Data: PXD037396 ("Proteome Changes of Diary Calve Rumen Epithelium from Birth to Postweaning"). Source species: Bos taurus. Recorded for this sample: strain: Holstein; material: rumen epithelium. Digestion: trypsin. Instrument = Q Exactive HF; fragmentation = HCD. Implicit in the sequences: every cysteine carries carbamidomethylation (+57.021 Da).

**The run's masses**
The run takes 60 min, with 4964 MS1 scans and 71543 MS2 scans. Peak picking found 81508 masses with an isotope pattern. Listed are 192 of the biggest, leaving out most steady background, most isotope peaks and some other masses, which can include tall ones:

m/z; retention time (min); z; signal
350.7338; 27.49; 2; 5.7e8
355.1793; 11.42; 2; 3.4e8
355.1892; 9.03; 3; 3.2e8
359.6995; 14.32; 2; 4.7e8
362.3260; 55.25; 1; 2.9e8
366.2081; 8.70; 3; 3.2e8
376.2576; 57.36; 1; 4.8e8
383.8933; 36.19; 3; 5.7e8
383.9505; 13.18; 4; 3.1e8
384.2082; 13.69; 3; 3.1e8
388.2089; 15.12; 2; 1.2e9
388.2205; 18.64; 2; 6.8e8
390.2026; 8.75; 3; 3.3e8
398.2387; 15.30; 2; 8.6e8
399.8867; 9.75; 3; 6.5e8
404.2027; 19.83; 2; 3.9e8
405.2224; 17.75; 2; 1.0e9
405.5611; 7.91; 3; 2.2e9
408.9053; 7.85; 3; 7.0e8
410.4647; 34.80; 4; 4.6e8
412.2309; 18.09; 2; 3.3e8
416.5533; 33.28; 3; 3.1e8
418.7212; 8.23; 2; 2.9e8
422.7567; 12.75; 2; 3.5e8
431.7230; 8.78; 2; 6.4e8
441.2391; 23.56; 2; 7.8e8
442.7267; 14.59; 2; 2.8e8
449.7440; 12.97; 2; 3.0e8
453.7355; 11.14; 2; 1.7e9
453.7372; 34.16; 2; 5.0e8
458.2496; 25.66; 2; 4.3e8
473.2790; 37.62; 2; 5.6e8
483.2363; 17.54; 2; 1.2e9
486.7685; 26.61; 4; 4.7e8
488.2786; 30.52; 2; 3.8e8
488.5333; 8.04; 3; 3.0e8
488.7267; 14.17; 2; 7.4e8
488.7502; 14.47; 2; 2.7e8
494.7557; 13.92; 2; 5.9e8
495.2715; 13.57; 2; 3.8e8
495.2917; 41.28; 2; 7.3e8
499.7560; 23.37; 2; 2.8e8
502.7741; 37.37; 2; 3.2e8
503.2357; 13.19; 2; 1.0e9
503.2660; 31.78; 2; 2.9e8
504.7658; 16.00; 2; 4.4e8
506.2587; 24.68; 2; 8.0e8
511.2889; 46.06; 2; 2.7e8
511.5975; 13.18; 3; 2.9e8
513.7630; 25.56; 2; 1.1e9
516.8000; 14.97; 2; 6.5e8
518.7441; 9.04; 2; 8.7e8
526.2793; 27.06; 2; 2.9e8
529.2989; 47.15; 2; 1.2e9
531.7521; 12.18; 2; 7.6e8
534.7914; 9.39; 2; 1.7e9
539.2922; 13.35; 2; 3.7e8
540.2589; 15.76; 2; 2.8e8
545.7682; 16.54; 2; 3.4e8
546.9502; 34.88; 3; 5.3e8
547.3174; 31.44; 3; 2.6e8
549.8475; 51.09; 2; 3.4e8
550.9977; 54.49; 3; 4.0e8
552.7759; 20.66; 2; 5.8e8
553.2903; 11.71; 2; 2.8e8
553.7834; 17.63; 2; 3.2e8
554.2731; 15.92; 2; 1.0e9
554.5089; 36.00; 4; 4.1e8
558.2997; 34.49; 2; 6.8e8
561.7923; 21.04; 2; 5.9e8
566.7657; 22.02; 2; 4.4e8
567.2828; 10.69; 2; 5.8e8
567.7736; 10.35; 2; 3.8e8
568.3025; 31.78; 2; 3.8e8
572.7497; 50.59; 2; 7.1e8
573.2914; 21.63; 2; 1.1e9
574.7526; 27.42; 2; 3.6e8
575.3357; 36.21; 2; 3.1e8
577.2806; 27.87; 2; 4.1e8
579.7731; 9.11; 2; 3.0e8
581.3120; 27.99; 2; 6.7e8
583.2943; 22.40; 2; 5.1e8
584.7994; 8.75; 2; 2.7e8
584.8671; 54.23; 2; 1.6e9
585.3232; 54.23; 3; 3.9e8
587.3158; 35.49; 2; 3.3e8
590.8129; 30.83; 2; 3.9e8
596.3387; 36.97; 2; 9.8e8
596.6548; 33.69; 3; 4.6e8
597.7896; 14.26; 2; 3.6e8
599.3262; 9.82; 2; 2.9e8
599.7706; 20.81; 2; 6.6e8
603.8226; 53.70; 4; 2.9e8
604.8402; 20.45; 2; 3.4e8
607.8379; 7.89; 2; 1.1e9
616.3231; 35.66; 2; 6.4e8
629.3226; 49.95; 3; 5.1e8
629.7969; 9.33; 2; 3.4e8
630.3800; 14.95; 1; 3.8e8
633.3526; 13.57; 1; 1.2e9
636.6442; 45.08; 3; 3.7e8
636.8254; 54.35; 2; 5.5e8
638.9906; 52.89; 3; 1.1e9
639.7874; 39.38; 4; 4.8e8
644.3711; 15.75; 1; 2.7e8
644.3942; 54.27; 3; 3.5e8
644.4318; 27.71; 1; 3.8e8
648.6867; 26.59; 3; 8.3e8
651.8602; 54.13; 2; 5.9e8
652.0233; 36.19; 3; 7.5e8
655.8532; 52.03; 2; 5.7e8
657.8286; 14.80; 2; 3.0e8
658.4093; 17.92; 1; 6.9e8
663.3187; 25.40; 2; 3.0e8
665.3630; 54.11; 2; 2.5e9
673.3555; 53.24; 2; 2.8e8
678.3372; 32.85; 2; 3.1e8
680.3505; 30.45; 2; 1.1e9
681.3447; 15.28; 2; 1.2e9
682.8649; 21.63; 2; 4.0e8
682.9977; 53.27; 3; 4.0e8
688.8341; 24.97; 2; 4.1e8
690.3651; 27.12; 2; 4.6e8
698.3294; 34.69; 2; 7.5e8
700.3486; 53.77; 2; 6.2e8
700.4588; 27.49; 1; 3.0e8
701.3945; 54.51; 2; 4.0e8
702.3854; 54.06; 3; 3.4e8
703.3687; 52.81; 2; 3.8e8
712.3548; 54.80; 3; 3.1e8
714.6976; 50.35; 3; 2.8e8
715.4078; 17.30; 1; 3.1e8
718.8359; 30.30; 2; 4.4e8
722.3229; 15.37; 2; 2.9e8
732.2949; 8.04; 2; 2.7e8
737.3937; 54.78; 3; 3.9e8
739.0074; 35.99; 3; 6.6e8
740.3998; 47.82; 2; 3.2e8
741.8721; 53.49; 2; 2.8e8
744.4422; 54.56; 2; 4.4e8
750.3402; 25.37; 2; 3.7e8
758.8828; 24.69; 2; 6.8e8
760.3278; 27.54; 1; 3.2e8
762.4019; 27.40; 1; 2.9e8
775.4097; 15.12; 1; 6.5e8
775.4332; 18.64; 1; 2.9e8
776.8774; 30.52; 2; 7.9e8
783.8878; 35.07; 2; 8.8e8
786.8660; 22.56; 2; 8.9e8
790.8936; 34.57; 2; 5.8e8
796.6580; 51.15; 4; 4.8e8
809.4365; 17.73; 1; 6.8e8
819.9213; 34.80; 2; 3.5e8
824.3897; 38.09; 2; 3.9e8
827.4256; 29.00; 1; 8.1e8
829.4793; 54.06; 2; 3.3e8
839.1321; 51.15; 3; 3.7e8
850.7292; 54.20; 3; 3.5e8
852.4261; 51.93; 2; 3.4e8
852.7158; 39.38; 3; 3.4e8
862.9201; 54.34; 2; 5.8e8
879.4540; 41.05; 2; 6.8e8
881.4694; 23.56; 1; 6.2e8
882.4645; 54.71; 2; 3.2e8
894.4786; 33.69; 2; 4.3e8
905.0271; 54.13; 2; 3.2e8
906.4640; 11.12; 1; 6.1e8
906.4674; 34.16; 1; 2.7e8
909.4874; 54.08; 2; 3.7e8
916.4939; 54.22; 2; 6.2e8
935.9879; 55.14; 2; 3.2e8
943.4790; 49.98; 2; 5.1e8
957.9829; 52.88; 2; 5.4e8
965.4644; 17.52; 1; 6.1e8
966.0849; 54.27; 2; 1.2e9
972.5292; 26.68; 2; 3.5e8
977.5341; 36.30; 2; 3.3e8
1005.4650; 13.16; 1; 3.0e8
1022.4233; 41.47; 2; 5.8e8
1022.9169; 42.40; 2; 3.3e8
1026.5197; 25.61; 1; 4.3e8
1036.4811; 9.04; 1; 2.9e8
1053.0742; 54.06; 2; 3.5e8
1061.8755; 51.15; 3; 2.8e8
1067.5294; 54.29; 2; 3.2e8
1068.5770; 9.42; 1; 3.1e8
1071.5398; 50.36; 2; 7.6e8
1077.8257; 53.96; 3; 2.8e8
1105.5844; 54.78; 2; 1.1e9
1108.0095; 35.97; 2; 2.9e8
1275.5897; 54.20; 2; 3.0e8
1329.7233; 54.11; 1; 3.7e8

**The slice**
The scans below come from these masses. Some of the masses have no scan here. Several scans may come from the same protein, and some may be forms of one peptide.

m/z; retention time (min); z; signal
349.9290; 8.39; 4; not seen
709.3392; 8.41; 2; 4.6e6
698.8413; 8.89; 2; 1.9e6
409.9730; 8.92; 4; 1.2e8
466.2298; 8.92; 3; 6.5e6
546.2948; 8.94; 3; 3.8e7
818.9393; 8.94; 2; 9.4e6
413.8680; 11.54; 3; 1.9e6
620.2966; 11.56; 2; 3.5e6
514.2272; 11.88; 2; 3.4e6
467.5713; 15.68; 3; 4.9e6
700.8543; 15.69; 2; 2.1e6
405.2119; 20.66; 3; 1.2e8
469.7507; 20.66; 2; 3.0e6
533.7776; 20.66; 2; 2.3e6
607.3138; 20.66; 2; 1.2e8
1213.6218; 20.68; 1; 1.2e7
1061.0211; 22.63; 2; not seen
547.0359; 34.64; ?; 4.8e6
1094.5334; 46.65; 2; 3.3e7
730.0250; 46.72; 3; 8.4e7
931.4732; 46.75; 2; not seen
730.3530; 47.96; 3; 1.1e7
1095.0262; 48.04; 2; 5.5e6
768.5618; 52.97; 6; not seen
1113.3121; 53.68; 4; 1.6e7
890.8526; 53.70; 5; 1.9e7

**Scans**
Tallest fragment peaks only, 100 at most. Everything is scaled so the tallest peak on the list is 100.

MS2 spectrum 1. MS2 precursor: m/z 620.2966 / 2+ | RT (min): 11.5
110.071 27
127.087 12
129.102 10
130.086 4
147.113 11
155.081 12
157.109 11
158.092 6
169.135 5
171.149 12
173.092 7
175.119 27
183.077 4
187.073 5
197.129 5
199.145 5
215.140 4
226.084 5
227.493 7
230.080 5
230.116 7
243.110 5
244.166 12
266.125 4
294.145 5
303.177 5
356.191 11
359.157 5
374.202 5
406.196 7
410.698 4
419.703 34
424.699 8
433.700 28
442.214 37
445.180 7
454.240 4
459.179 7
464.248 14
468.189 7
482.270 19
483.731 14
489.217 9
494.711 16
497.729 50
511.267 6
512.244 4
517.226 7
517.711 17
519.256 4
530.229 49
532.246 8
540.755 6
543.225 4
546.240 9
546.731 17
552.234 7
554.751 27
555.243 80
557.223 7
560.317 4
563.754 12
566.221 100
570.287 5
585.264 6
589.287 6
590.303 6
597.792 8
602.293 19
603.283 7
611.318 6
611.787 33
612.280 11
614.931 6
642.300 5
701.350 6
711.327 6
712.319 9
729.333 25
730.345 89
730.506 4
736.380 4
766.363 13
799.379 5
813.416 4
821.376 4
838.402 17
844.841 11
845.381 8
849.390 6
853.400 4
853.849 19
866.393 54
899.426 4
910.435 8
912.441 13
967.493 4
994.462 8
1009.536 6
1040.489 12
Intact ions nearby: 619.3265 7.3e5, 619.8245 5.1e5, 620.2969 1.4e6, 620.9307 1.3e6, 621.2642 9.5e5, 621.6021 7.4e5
Ranking:
1. RPIDCSHQNL: 0.99
From: Alpha-2-macroglobulin like 1 (A2ML1, F1MB32)
Ions assigned: b7+ = 866.393, b8++ = 497.729, parent-NH3++ = 611.787, b7++ = 433.700, b9++ = 554.751, Imm-H = 110.071, b6+ = 729.333, b4+ = 482.270, a7+ = 838.402, y3-H2O+ = 356.191, b9-NH3++ = 546.240, b8-NH3++ = 489.217, b7-H2O++ = 424.699, b8+ = 994.462, b6-H2O+ = 711.327, y4+ = 511.267, y3+ = 374.202, b5+ = 642.300

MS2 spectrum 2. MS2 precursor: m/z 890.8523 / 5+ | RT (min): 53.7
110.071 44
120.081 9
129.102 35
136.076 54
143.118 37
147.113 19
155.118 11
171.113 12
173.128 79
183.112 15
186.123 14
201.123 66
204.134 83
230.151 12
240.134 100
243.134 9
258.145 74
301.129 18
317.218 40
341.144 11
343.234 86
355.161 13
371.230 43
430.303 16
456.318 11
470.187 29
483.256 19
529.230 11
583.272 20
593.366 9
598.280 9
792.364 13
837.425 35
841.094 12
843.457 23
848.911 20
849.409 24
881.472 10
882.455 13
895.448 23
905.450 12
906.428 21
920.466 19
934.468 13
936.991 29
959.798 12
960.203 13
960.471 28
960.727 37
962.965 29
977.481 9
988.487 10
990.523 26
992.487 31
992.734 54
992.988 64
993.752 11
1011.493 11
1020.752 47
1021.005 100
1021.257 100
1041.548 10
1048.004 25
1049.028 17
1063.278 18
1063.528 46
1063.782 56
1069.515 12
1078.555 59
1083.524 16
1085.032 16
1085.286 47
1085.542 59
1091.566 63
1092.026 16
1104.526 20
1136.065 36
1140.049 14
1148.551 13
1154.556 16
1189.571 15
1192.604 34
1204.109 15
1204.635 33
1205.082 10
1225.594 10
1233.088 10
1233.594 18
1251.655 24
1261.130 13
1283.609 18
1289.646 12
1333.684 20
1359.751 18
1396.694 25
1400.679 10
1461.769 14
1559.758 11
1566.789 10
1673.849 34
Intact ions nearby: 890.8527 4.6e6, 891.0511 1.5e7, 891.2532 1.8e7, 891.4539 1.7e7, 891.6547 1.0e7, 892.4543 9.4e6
Ranking:
1. LSGILECGRPQEVLVDYHIDPADAKPDQEITFSYYLIGK: 0.99
From: Alpha-2-macroglobulin like 1 (A2ML1, F1MB32)
Ions assigned: b3-H2O+ = 240.134, a4+ = 343.234, y2+ = 204.134, a2+ = 173.128, b3+ = 258.145, b2+ = 201.123, y9+ = 1091.566, y19++ = 1078.555, Imm-Y = 136.076, Imm-H = 110.071, b4+ = 371.230, y3+ = 317.218, int. GI-CO = 143.118, y20++ = 1136.065, y1-H2O+ = 129.102, y14++ = 837.425, y14+ = 1673.849, y21++ = 1192.604, int. PDQE = 470.187, y16++ = 936.991, y8+ = 990.523, y7+ = 843.457, y23+++ = 895.448, int. PDQEI = 583.272, y1+ = 147.113, int. PADAK = 483.256, int. YH = 301.129, y4+ = 430.303, b2-H2O+ = 183.112, y12+ = 1461.769, y2-H2O+ = 186.123, y22++ = 1261.130, int. PQE = 355.161, b23++ = 1289.646, a3+ = 230.151, int. GI = 171.113, y22+++ = 841.094, y13-NH3+ = 1559.758, int. PDQ = 341.144, Imm-F = 120.081, y5+ = 593.366, int. LE = 243.134

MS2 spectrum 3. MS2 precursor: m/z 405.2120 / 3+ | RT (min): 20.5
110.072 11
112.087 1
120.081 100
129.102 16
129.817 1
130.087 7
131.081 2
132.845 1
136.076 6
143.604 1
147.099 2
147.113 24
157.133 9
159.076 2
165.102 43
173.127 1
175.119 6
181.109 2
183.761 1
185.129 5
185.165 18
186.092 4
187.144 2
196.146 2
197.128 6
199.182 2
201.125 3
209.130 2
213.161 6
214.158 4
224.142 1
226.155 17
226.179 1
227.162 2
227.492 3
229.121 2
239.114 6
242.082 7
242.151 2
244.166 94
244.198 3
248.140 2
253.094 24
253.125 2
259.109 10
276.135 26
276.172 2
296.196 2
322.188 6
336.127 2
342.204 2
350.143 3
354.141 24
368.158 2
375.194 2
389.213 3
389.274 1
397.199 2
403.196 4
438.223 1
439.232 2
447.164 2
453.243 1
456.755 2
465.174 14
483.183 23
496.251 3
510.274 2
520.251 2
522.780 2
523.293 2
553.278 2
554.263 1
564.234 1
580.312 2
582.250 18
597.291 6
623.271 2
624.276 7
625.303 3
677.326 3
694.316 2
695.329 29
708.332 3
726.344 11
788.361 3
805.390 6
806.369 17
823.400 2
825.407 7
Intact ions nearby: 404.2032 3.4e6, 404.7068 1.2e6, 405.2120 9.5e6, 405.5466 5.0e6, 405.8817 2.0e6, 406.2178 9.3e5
Ranking:
1. FQLVETHDPK: 0.99
From: Alpha-2-macroglobulin like 1 (A2ML1, F1MB32)
Ions assigned: Imm-F = 120.081, y2+ = 244.166, b2+ = 276.135, y1+ = 147.113, int. HD = 253.094, int. THD = 354.141, int. ETHD = 483.183, int. LV-CO = 185.165, y2-H2O+ = 226.155, y1-H2O+ = 129.102, y6+ = 726.344, Imm-H = 110.072, b2-NH3+ = 259.109, y1-NH3+ = 130.087, y7+ = 825.407, int. TH = 239.114, y5+ = 597.291, int. LV = 213.161, b3+ = 389.213, y4+ = 496.251, int. HDP = 350.143, y6-H2O+ = 708.332, int. QL = 242.151, int. ETH = 368.158, int. LVE = 342.204, a2+ = 248.140

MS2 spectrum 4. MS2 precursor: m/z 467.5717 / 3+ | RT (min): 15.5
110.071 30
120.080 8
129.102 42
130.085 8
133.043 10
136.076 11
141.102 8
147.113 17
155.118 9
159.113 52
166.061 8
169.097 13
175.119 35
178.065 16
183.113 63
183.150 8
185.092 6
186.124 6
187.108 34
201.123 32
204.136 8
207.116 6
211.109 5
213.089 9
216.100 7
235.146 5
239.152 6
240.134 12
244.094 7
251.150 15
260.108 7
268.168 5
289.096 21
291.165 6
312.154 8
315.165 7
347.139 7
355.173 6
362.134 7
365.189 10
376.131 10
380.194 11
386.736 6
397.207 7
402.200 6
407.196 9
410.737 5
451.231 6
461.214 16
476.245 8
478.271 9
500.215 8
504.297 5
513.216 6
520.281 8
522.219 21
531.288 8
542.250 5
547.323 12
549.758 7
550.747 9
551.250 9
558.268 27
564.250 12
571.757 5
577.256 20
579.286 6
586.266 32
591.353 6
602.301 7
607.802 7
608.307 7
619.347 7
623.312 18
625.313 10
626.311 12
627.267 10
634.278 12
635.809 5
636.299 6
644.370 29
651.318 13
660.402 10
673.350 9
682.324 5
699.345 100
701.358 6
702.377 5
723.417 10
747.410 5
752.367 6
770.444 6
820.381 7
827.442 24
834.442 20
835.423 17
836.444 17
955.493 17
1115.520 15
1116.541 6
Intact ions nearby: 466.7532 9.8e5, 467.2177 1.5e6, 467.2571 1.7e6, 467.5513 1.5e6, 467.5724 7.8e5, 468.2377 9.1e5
Ranking:
1. VSVCQKPYTYR: 0.99
From: Alpha-2-macroglobulin like 1 (A2ML1, F1MB32)
Ions assigned: y5+ = 699.345, a2+ = 159.113, y1+ = 175.119, b2+ = 187.108, y8++ = 558.268, y6+ = 827.442, y7+ = 955.493, y8+ = 1115.520, y10++ = 651.318, b2-H2O+ = 169.097, Imm-Y = 136.076, Imm-C(cam) = 133.043, y9++ isotope = 608.307, y8-NH3++ = 549.758, int. SVC = 347.139, y9++ = 607.802, y5-NH3+ = 682.324, b3-H2O+ = 268.168

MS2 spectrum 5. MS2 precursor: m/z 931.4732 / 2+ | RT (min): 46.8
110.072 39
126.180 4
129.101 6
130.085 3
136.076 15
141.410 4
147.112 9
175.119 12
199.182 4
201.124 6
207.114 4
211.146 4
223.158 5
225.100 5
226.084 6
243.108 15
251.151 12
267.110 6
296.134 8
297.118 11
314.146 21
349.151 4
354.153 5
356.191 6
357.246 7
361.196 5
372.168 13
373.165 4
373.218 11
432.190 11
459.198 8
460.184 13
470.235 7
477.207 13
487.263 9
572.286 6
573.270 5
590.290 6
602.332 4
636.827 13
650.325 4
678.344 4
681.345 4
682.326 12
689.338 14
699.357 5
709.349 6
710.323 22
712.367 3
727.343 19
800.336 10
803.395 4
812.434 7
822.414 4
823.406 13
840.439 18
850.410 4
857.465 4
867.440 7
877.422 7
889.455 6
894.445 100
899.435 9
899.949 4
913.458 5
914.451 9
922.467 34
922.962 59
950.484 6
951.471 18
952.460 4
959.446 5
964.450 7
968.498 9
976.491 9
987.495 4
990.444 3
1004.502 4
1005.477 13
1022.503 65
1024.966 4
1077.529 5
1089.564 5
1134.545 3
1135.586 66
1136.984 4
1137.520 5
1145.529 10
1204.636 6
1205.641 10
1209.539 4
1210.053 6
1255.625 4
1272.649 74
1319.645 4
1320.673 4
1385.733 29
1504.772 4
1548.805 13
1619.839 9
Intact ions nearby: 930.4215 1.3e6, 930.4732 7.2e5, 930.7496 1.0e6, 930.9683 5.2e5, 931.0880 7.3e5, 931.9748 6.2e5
Ranking:
1. QNAYLHLQPFYNPTR: 0.99
From: Alpha-2-macroglobulin like 1 (A2ML1, F1MB32)
Ions assigned: y7+ = 894.445, y10+ = 1272.649, y9+ = 1135.586, y8+ = 1022.503, parent-NH3++ = 922.962, Imm-H = 110.072, parent-H2O++ = 922.467, y11+ = 1385.733, b6-NH3+ = 710.323, b3+ = 314.146, b6+ = 727.343, b8-NH3+ = 951.471, b7+ = 840.439, Imm-Y = 136.076, b2+ = 243.108, b7-NH3+ = 823.406, y12+ = 1548.805, y10++ = 636.827, b4+ = 477.207, y8-NH3+ = 1005.477, b4-NH3+ = 460.184, y1+ = 175.119, int. LH = 251.151, y3+ = 373.218, b3-NH3+ = 297.118, y4+ = 487.263, b8+ = 968.498, y13+ = 1619.839, b3-H2O+ = 296.134, b4-H2O+ = 459.198, y14++ = 867.440, y4-NH3+ = 470.235, y7-NH3+ = 877.422, b5+ = 590.290, y3-NH3+ = 356.191, b6-H2O+ = 709.349, b2-NH3+ = 226.084, b5-H2O+ = 572.286, b8-H2O+ = 950.484, a6+ = 699.357, b5-NH3+ = 573.270, b2-H2O+ = 225.100, y5+ = 650.325, int. NAY = 349.151, y8-H2O+ = 1004.502, y10-NH3+ = 1255.625, b7-H2O+ = 822.414

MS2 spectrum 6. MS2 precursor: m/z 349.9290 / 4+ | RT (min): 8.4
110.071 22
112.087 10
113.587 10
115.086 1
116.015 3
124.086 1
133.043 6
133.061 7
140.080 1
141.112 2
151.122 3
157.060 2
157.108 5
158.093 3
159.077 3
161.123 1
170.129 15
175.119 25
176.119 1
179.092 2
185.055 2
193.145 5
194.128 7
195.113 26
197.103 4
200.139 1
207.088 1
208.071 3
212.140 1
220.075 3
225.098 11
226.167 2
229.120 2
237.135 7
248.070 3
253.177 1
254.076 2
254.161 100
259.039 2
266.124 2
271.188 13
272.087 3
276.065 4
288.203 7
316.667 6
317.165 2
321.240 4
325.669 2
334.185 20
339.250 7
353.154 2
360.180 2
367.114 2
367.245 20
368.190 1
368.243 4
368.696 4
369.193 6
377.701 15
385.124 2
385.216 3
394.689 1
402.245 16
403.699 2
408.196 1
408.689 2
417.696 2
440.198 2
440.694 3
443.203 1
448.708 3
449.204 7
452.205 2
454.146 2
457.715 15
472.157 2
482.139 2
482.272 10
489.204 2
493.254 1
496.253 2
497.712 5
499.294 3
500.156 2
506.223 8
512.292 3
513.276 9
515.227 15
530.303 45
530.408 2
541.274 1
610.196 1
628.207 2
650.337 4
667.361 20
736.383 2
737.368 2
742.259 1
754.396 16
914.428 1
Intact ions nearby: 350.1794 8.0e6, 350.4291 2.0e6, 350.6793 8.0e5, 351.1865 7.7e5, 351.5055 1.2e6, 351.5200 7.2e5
Ranking:
1. RPIDCSHQNLR selected as M+1: 0.99
From: Alpha-2-macroglobulin like 1 (A2ML1, F1MB32)
Ions assigned: b2+ = 254.161, y4+ = 530.303, y1+ = 175.119, Imm-H = 110.071, y5++ = 334.185, y5+ = 667.361, b3+ = 367.245, y6+ = 754.396, y3+ = 402.245, y8++ = 515.227, y7++ = 457.715, y6++ = 377.701, int. SH = 225.098, Imm-R-NH3 = 112.087, b4+ = 482.272, y4-NH3+ = 513.276, y8-H2O++ = 506.223, b2-NH3+ = 237.135, y2+ = 288.203, y7-NH3++ = 449.204, a3+ = 339.250, Imm-C(cam) = 133.043, y1-H2O+ = 157.108, int. SH-CO = 197.103, int. DC = 276.065, y6-H2O++ = 368.696, y5-NH3+ = 650.337, y1-NH3+ = 158.093, y4-H2O+ = 512.292, int. CS-CO = 220.075, int. CS = 248.070, y3-NH3+ = 385.216, y7-H2O++ = 448.708, int. HQ = 266.124, y6-NH3+ = 737.368, int. ID = 229.120, y6-H2O+ = 736.383, a2+ = 226.167, int. DCSH = 500.156, y5-NH3++ = 325.669, int. SHQ = 353.154, int. SH-H2O = 207.088, y7+ = 914.428, int. HQNL = 493.254

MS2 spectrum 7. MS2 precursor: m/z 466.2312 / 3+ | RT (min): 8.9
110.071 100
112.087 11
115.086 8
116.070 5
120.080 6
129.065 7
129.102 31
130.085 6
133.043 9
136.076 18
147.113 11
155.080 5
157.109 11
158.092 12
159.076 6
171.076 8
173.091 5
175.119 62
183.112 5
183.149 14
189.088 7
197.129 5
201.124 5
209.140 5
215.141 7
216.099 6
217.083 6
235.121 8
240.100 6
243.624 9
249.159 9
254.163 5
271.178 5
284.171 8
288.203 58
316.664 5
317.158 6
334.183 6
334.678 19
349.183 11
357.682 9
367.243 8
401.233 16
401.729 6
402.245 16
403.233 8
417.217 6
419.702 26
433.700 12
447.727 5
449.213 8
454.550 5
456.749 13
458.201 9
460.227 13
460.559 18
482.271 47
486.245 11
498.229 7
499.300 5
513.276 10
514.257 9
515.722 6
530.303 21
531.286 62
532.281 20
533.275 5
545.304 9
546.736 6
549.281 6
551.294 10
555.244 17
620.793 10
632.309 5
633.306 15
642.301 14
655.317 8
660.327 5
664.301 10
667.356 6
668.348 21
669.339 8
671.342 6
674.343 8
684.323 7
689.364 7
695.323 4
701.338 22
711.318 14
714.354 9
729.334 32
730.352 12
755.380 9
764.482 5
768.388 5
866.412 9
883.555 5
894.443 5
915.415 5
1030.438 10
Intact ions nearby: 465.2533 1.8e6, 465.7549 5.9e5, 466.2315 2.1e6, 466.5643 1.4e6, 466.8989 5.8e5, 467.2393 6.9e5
Against scan 1, this peptide measures about 157.09 Da heavier. The peaks in common include scan 1's b4+, b5+, b6+ and b7++. Shifted by that mass: scan 1's y3+ to 531.286 (y4+ here), y4+ to 668.348 (y5+ here).
Ranking:
1. RPIDCSHQN[Deamidated]LR: 0.90
2. RPIDCSHQ[Deamidated]NLR: 0.05
These differ only in where the modification sits.
From: Alpha-2-macroglobulin like 1 (A2ML1, F1MB32)
Ions assigned for the leading candidate: Imm-H = 110.071, y4+ = 531.286, y1+ = 175.119, y2+ = 288.203, b4+ = 482.271, b6+ = 729.334, a6+ = 701.338, y5+ = 668.348, y5++ = 334.678, parent-NH3+++ = 460.559, b9++ = 555.244, b6-H2O+ = 711.318, b5+ = 642.301, parent-H2O+++ = 460.227, b7++ = 433.700, y1-NH3+ = 158.092, y1-H2O+ = 157.109, Imm-R-NH3 = 112.087, y10++ = 620.793, y8+ = 1030.438, y4-H2O+ = 513.276, y4-NH3+ = 514.257, y6+ = 755.380, Imm-C(cam) = 133.043, b3+ = 367.243, y3+ = 403.233, b9-NH3++ = 546.736, y8++ = 515.722, b2+ = 254.163, y2-NH3+ = 271.178, y7+ = 915.415

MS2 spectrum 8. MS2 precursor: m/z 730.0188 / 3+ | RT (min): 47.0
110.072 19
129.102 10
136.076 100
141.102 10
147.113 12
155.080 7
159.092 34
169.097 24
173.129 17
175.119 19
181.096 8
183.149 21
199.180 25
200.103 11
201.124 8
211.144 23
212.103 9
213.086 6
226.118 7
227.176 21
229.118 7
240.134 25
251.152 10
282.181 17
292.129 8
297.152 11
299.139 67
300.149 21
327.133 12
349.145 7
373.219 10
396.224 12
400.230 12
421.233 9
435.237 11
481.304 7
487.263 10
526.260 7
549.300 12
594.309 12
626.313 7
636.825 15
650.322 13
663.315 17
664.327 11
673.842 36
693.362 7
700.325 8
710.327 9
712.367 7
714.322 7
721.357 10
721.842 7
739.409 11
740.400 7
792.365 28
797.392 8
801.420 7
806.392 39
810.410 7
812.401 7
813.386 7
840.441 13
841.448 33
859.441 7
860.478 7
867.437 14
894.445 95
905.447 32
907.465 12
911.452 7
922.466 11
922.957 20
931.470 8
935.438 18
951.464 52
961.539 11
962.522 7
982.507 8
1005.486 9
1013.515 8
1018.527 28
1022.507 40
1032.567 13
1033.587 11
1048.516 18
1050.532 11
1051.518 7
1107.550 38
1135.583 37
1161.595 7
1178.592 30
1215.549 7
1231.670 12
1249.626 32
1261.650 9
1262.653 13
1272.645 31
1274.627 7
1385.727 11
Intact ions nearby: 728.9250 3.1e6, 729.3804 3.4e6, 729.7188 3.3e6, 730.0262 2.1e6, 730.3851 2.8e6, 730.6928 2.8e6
Relative to scan 5, this peptide measures about 326.10 Da heavier. Shared peaks include that scan's y5+, y7+, y8+, y9+, y10+, y10++, y11+ and y14++.
Ranking:
1. YYQNAYLHLQPFYNPTR: 0.90
From: Alpha-2-macroglobulin like 1 (A2ML1, F1MB32)
Ions assigned: Imm-Y = 136.076, y7+ = 894.445, a2+ = 299.139, y8+ = 1022.507, y9+ = 1135.583, y10+ = 1272.645, y15-NH3++ = 922.957, y1+ = 175.119, Imm-H = 110.072, y10++ = 636.825, y14++ = 867.437, y5+ = 650.322, b2+ = 327.133, y15-H2O++ = 922.466, y11+ = 1385.727, y3+ = 373.219, y4+ = 487.263, y8-NH3+ = 1005.486, y15++ = 931.470, y6+ = 797.392, y11++ = 693.362, y13++ = 810.410, y13-H2O++ = 801.420

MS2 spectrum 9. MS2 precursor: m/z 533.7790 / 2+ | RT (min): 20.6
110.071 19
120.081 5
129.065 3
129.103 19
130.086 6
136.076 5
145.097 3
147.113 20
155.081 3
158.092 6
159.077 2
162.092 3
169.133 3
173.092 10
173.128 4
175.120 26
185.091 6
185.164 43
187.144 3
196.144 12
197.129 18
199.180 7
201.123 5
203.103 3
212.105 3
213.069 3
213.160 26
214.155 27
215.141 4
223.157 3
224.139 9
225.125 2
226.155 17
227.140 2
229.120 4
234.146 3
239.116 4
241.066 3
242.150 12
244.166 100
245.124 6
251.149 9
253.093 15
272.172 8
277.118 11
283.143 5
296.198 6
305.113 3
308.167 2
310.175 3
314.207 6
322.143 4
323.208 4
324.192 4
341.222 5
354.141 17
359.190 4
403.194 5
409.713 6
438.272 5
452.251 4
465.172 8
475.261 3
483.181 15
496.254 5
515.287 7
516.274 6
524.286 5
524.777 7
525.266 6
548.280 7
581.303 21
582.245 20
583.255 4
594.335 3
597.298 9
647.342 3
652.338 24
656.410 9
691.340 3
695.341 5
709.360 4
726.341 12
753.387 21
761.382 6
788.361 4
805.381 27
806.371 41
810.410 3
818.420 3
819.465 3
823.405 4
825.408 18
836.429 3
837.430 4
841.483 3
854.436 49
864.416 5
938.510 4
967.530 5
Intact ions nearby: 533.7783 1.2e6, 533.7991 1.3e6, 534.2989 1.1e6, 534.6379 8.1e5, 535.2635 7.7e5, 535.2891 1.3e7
Against scan 3, this peptide measures about 147.07 Da lighter. The two peak together, so the shorter may have broken off the longer in the ion source. Recurring here: scan 3's y1+, y2+, y4+, y5+, y6+ and y7+.
Ranking:
1. QLVETHDPK: 0.99
From: Alpha-2-macroglobulin like 1 (A2ML1, F1MB32)
Ions assigned: y2+ = 244.166, b7-NH3+ = 806.371, a2+ = 214.155, b7-H2O+ = 805.381, y1+ = 147.113, y1-H2O+ = 129.103, Imm-H = 110.071, y7+ = 825.408, y2-H2O+ = 226.155, int. THD = 354.141, int. ETHD = 483.181, y6+ = 726.341, b2+ = 242.150, b2-H2O+ = 224.139, y5+ = 597.298, parent-H2O++ = 524.777, parent-NH3++ = 525.266, y1-NH3+ = 130.086, y4+ = 496.254, b3+ = 341.222, b7-H2O++ = 403.194, b7+ = 823.405, b4-H2O+ = 452.251, y8+ = 938.510, y3+ = 359.190, b3-NH3+ = 324.192, b3-H2O+ = 323.208, b6-NH3+ = 691.340, y2-NH3+ = 227.140, b2-NH3+ = 225.125

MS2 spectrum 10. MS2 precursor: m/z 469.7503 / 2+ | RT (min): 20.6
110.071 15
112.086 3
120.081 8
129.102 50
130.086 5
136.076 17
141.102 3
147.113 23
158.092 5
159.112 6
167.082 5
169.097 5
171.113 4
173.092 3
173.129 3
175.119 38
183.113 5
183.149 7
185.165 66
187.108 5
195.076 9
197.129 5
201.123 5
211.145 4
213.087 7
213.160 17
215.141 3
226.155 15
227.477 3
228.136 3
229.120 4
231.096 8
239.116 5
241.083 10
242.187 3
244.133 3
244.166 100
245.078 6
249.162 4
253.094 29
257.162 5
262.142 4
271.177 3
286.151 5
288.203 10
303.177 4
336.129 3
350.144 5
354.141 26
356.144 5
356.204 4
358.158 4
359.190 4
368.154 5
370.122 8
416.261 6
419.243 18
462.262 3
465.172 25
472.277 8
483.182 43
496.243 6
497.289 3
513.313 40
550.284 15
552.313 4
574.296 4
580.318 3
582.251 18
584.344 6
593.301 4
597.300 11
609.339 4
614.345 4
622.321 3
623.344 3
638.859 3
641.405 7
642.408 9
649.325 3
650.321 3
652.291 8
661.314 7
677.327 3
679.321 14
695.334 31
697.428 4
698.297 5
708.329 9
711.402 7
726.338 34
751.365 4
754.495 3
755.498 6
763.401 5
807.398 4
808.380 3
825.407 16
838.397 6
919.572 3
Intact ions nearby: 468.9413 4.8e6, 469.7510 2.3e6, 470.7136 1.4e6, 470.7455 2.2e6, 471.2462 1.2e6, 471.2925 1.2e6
Relative to scan 9, the neutral mass is about 128.06 Da lighter. The two peak together, so the shorter may have broken off the longer in the ion source. Shared peaks include that scan's y1+, y2+, y3+, y4+, y5+, y6+ and y7+. Moved by the same mass: that scan's b3+ to 213.160 (b2+ here), b7+ to 695.334 (b6+ here).
Ranking:
1. LVETHDPK: 0.99
From: Alpha-2-macroglobulin like 1 (A2ML1, F1MB32)
Ions assigned: y2+ = 244.166, a2+ = 185.165, y1-H2O+ = 129.102, int. ETHD = 483.182, y6+ = 726.338, b6+ = 695.334, int. THD = 354.141, y1+ = 147.113, b2+ = 213.160, y7+ = 825.407, Imm-H = 110.071, y2-H2O+ = 226.155, y5+ = 597.300, y6-H2O+ = 708.329, y4+ = 496.243, y1-NH3+ = 130.086, int. HDP = 350.144, int. ETH = 368.154, y3+ = 359.190, y7-H2O+ = 807.398, a5+ = 552.313, b6-H2O+ = 677.327, int. THD-H2O = 336.129, y7-NH3+ = 808.380, b5+ = 580.318

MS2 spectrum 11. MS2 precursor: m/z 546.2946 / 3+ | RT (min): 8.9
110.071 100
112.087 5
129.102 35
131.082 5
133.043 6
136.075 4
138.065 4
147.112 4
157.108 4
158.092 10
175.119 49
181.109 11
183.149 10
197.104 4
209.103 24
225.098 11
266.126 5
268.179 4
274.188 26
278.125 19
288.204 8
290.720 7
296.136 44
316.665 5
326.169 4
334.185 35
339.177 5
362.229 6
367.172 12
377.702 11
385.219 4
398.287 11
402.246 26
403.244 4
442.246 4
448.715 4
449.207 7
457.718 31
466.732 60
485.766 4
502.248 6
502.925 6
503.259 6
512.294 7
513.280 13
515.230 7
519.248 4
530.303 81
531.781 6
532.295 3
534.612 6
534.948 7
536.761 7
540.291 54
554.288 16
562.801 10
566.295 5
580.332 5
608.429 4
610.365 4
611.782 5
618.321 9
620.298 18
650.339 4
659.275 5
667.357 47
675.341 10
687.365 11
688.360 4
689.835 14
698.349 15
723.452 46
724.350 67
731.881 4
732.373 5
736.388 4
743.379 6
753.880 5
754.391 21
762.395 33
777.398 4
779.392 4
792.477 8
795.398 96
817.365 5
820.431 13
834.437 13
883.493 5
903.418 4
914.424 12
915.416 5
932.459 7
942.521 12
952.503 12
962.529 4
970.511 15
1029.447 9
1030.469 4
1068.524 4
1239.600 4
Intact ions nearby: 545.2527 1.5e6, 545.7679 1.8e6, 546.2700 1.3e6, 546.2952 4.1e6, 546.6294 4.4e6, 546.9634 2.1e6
Against scan 7, the neutral mass is about 240.19 Da heavier. The peaks in common include that scan's y1+ and y2+. Shifted by that mass, divided by the ion's charge: scan 7's b9++ to 675.341 (b11++ here).
Ranking:
1. IKRPIDCSHQNLR: 0.99
From: Alpha-2-macroglobulin like 1 (A2ML1, F1MB32)
Ions assigned: Imm-H = 110.071, y4+ = 530.303, parent-H2O+++ = 540.291, y1+ = 175.119, y5+ = 667.357, b6+ = 723.452, y5++ = 334.185, y12++ = 762.395, y7++ = 457.718, y3+ = 402.246, y6+ = 754.391, y10++ = 620.298, b9++ = 554.288, b8+ = 970.511, y11++ = 698.349, y11-NH3++ = 689.835, y4-NH3+ = 513.280, y7+ = 914.424, a8+ = 942.521, b8-H2O+ = 952.503, b3+ = 398.287, int. SH = 225.098, y6++ = 377.702, b11++ = 675.341, y1-NH3+ = 158.092, b10++ = 618.321, y8+ = 1029.447, y2+ = 288.204, y7-NH3++ = 449.207, y8++ = 515.230, y4-H2O+ = 512.294, Imm-C(cam) = 133.043, b6++ = 362.229, y12-NH3++ = 753.880, Imm-R-NH3 = 112.087, b7+ = 883.493, y10-NH3++ = 611.782, int. HQ = 266.126, y1-H2O+ = 157.108, b8++ = 485.766, b5+ = 608.429, b12++ = 731.881, int. SH-CO = 197.104, y3-NH3+ = 385.219, y5-NH3+ = 650.339, int. PID = 326.169, b7++ = 442.246, y6-H2O+ = 736.388, y10+ = 1239.600, y7-H2O++ = 448.715

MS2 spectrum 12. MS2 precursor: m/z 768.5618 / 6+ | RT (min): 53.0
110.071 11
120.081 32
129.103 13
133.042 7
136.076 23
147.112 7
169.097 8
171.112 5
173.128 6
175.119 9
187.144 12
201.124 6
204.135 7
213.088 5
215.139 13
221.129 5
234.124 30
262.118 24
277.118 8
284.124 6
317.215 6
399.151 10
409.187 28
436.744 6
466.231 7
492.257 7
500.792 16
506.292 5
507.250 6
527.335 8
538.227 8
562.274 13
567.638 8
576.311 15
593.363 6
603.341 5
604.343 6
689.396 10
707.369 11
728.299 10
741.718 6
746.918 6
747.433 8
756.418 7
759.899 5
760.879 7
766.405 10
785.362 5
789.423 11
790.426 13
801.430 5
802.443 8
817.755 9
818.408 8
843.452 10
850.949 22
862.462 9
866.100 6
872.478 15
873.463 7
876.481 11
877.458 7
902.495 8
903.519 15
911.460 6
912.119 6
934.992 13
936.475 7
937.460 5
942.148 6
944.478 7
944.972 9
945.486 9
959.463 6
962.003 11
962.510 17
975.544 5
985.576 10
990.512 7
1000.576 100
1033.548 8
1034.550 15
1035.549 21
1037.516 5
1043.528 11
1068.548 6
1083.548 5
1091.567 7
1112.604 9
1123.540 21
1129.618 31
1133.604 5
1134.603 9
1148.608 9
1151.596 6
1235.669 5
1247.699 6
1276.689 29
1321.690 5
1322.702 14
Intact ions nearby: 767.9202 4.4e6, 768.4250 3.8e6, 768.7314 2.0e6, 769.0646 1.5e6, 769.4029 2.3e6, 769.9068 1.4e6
Relative to scan 2, the neutral mass is about 156.10 Da heavier. The peaks in common include scan 2's y1+, y2+, y3+, y5+, y7+, y8+ and y9+. Moved by the same mass: that scan's b4+ to 527.335 (b5+ here).
Ranking:
1. RLSGILECGRPQEVLVDYHIDPADAKPDQEITFSYYLIGK: 0.90
From: Alpha-2-macroglobulin like 1 (A2ML1, F1MB32)
Ions assigned: Imm-F = 120.081, Imm-Y = 136.076, b17++ isotope = 962.510, b18-H2O++ = 1034.550, y1-H2O+ = 129.103, b17++ = 962.003, Imm-H = 110.071, b18++ = 1043.528, b14-H2O++ = 789.423, y7+ = 843.452, b21+++ = 817.755, b5+ = 527.335, y9+ = 1091.567, y2+ = 204.135, y6+ = 756.418, Imm-C(cam) = 133.042, y1+ = 147.112, y8+ = 990.512, y3+ = 317.215, b8-H2O+ = 911.460, y5+ = 593.363, b19+++ = 741.718, b24+++ = 912.119, b16+++ = 603.341, y27+++ = 1037.516

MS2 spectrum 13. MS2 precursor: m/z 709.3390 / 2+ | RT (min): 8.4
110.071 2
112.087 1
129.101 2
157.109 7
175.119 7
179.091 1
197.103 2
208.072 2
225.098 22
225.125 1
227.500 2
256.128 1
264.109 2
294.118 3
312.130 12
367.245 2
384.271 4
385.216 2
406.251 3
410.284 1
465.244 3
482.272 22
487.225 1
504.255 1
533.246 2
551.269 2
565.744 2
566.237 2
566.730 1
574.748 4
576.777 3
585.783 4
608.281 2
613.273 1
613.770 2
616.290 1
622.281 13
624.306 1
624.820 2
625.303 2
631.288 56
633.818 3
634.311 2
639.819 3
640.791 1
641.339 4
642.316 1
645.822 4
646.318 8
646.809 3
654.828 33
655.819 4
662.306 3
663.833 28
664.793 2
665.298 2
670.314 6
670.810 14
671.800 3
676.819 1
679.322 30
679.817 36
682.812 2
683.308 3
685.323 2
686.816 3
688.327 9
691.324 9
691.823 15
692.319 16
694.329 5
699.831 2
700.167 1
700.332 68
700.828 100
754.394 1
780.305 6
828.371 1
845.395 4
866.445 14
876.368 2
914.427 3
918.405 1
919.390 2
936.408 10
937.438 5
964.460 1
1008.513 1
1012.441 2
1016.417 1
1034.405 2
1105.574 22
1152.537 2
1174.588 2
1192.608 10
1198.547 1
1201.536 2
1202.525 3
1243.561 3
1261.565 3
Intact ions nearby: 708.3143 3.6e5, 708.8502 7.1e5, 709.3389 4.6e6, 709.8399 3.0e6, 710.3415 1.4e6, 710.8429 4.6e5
Against scan 7, the neutral mass is about 20.99 Da heavier. Recurring here: scan 7's b3+ and y1+. Shifted by that mass, divided by the ion's charge: that scan's b9++ to 565.744, y10++ to 631.288.
Ranking:
1. RPIDCSHQNLR with a sodium ion in place of a proton (+21.982 Da) (unlocalised): 0.90
From: Alpha-2-macroglobulin like 1 (A2ML1, F1MB32)
Ions assigned: parent-NH3++ = 700.828, parent-H2O++ = 700.332, y10++ = 631.288, b10++ = 622.281, y1+ = 175.119, y1-H2O+ = 157.109, y10+ = 1261.565, b10+ = 1243.561, y7+ = 914.427, b10-NH3++ = 613.770, Imm-H = 110.071, b9++ = 565.744, y3-NH3+ = 385.216, y8-NH3+ = 1034.405, b3+ = 367.245, b4-NH3+ = 487.225, Imm-R-NH3 = 112.087, b4+ = 504.255, b10-H2O++ = 613.273, y6+ = 754.394

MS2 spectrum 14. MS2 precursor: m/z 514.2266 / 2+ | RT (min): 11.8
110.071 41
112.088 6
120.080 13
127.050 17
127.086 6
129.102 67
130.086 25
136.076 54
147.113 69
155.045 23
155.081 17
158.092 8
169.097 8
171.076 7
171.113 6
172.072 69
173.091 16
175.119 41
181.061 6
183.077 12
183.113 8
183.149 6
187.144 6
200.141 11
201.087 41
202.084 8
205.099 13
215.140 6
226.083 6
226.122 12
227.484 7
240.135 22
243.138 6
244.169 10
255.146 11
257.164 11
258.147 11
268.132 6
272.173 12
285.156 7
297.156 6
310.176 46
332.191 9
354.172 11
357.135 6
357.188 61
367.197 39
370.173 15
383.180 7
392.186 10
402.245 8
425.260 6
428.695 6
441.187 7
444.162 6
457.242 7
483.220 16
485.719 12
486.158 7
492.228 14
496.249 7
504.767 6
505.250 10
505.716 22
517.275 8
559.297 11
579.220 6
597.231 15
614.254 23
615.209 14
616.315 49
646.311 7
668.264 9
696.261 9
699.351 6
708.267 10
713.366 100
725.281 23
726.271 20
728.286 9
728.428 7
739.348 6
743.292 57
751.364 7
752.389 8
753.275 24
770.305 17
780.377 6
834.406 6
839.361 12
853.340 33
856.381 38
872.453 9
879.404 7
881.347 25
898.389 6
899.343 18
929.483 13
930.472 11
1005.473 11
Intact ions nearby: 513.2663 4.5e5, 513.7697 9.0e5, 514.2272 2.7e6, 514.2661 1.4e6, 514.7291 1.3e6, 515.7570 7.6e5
Ranking:
1. GNLEMEGQK plus a sodium ion in place of a proton (+21.982 Da), site not determined: 0.90
From: Alpha-2-macroglobulin like 1 (A2ML1, F1MB32)
Ions assigned: y1+ = 147.113, b2+ = 172.072, y1-H2O+ = 129.102, y6+ = 743.292, y7+ = 856.381, y1-NH3+ = 130.086, b8+ = 881.347, b7+ = 753.275, y5+ = 614.254, y6-H2O+ = 725.281, b2-NH3+ = 155.045, parent-NH3++ = 505.716, y6-NH3+ = 726.271, y4+ = 483.220, y5-NH3+ = 597.231, y7-NH3+ = 839.361, y8++ = 485.719, y2-NH3+ = 258.147, a3+ = 257.164, y3+ = 332.191, b6+ = 696.261, a6+ = 668.264, b3+ = 285.156, b3-NH3+ = 268.132, y7++ = 428.695

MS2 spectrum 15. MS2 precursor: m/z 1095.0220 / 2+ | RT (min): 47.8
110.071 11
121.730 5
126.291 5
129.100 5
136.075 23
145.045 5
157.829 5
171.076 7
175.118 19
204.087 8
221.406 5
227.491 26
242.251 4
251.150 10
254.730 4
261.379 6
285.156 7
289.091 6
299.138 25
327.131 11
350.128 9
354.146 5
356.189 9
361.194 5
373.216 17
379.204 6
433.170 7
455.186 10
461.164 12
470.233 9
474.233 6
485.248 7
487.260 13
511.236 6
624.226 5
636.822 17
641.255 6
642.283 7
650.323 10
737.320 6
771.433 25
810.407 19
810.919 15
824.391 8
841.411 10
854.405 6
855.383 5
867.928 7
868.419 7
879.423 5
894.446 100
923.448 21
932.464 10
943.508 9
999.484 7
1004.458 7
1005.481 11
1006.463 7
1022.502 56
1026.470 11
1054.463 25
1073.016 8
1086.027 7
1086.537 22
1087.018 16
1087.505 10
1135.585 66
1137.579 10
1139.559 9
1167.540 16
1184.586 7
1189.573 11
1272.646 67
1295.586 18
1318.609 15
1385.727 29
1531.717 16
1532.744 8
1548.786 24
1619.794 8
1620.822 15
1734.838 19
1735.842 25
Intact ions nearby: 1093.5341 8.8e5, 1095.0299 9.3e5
Compared with scan 8, this peptide measures about 0.99 Da heavier. The peaks in common include that scan's y5+, y7+, y8+, y9+, y10+, y10++, y11+ and y13++. Moved by the same mass, divided by the ion's charge: scan 8's y14++ to 867.928.
Ranking:
1. YYQN[Deamidated]AYLHLQPFYNPTR: 0.85
From: Alpha-2-macroglobulin like 1 (A2ML1, F1MB32)
Ions assigned: y7+ = 894.446, y10+ = 1272.646, y9+ = 1135.585, y8+ = 1022.502, y11+ = 1385.727, y14+ isotope = 1735.842, b8+ = 1054.463, a2+ = 299.138, y12+ = 1548.786, Imm-Y = 136.075, y15-NH3++ = 923.448, y14+ = 1734.838, y1+ = 175.118, y13++ = 810.407, b10+ = 1295.586, y3+ = 373.216, y10++ = 636.822, b9+ = 1167.540, y4+ = 487.260, y8-NH3+ = 1005.481, b2+ = 327.131, Imm-H = 110.071, b3+ = 455.186, y5+ = 650.323, int. LH = 251.150, y3-NH3+ = 356.189, y4-NH3+ = 470.233, y13+ = 1619.794, int. AYLH = 485.248, y14++ = 867.928, parent-H2O++ = 1086.027, int. HLQ = 379.204, b5+ = 641.255, b5-NH3+ = 624.226

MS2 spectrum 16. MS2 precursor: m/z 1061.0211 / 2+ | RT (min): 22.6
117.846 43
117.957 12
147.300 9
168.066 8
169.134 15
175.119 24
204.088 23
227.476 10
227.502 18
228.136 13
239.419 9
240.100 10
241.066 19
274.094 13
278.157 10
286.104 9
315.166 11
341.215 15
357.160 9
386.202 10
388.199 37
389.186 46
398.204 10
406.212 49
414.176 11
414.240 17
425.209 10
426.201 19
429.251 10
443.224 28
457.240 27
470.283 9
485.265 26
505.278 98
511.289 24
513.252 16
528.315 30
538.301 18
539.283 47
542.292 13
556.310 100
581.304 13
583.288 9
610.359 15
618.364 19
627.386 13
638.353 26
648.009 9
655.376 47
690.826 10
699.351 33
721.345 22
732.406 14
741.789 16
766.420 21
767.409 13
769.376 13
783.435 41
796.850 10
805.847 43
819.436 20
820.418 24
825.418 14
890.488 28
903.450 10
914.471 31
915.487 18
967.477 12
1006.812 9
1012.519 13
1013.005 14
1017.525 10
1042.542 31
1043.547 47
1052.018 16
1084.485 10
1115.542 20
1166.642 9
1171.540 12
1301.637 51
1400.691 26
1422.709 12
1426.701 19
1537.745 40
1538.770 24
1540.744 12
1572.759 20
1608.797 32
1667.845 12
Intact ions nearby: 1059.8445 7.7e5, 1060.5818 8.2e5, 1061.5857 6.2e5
Relative to scan 4, this peptide measures about 720.33 Da heavier. The peaks in common include that scan's y1+, y5+ and y8+.
Ranking:
1. PMQGVAHVSVCQKPYTYR: 0.99
From: Alpha-2-macroglobulin like 1 (A2ML1, F1MB32)
Ions assigned: y10+ = 1301.637, y12+ = 1537.745, y5+ = 699.351, y13+ = 1608.797, y11+ = 1400.691, y1+ = 175.119, b8+ = 820.418, b7+ = 721.345, y8+ = 1115.542, parent-H2O++ = 1052.018, b5+ = 513.252, y12++ = 769.376, b13+ = 1422.709, b4+ = 414.176, b3+ = 357.160

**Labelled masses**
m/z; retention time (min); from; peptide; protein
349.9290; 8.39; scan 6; RPIDCSHQNLR selected as M+1; A2ML1
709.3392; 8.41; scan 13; RPIDCSHQNLR plus a sodium ion in place of a proton (+21.982 Da), site not determined; A2ML1
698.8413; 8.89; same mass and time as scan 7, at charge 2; RPIDCSHQN[Deamidated]LR (site uncertain); A2ML1
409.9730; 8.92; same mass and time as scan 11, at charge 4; IKRPIDCSHQNLR; A2ML1
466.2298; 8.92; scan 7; RPIDCSHQN[Deamidated]LR (site uncertain); A2ML1
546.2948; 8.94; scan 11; IKRPIDCSHQNLR; A2ML1
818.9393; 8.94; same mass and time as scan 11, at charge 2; IKRPIDCSHQNLR; A2ML1
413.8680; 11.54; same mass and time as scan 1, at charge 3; RPIDCSHQNL; A2ML1
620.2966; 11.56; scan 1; RPIDCSHQNL; A2ML1
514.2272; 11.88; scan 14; GNLEMEGQK with a sodium ion in place of a proton (+21.982 Da); the site is not settled; A2ML1
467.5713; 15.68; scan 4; VSVCQKPYTYR; A2ML1
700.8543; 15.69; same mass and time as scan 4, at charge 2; VSVCQKPYTYR; A2ML1
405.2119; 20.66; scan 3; FQLVETHDPK; A2ML1
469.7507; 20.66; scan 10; LVETHDPK; A2ML1
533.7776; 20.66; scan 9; QLVETHDPK; A2ML1
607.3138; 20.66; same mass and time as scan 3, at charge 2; FQLVETHDPK; A2ML1
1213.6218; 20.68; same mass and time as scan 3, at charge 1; FQLVETHDPK; A2ML1
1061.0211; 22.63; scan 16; PMQGVAHVSVCQKPYTYR; A2ML1
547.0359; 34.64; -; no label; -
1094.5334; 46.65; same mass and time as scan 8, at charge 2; YYQNAYLHLQPFYNPTR; A2ML1
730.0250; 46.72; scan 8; YYQNAYLHLQPFYNPTR; A2ML1
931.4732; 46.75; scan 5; QNAYLHLQPFYNPTR; A2ML1
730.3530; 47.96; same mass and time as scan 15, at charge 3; YYQN[Deamidated]AYLHLQPFYNPTR; A2ML1
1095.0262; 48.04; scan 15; YYQN[Deamidated]AYLHLQPFYNPTR; A2ML1
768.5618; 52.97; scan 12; RLSGILECGRPQEVLVDYHIDPADAKPDQEITFSYYLIGK; A2ML1
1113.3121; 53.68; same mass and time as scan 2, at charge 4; LSGILECGRPQEVLVDYHIDPADAKPDQEITFSYYLIGK; A2ML1
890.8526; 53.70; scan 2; LSGILECGRPQEVLVDYHIDPADAKPDQEITFSYYLIGK; A2ML1

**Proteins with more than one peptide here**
- Scans 1, 2, 3, 4, 5, 6, 7, 8, 9, 10, 11, 12, 13, 14, 15 and 16: 13 peptides of Alpha-2-macroglobulin like 1 (A2ML1, F1MB32). These scans cover residues 251-268, 421-430, 435-451, 458-506 and 689-701 of its 1458 residues.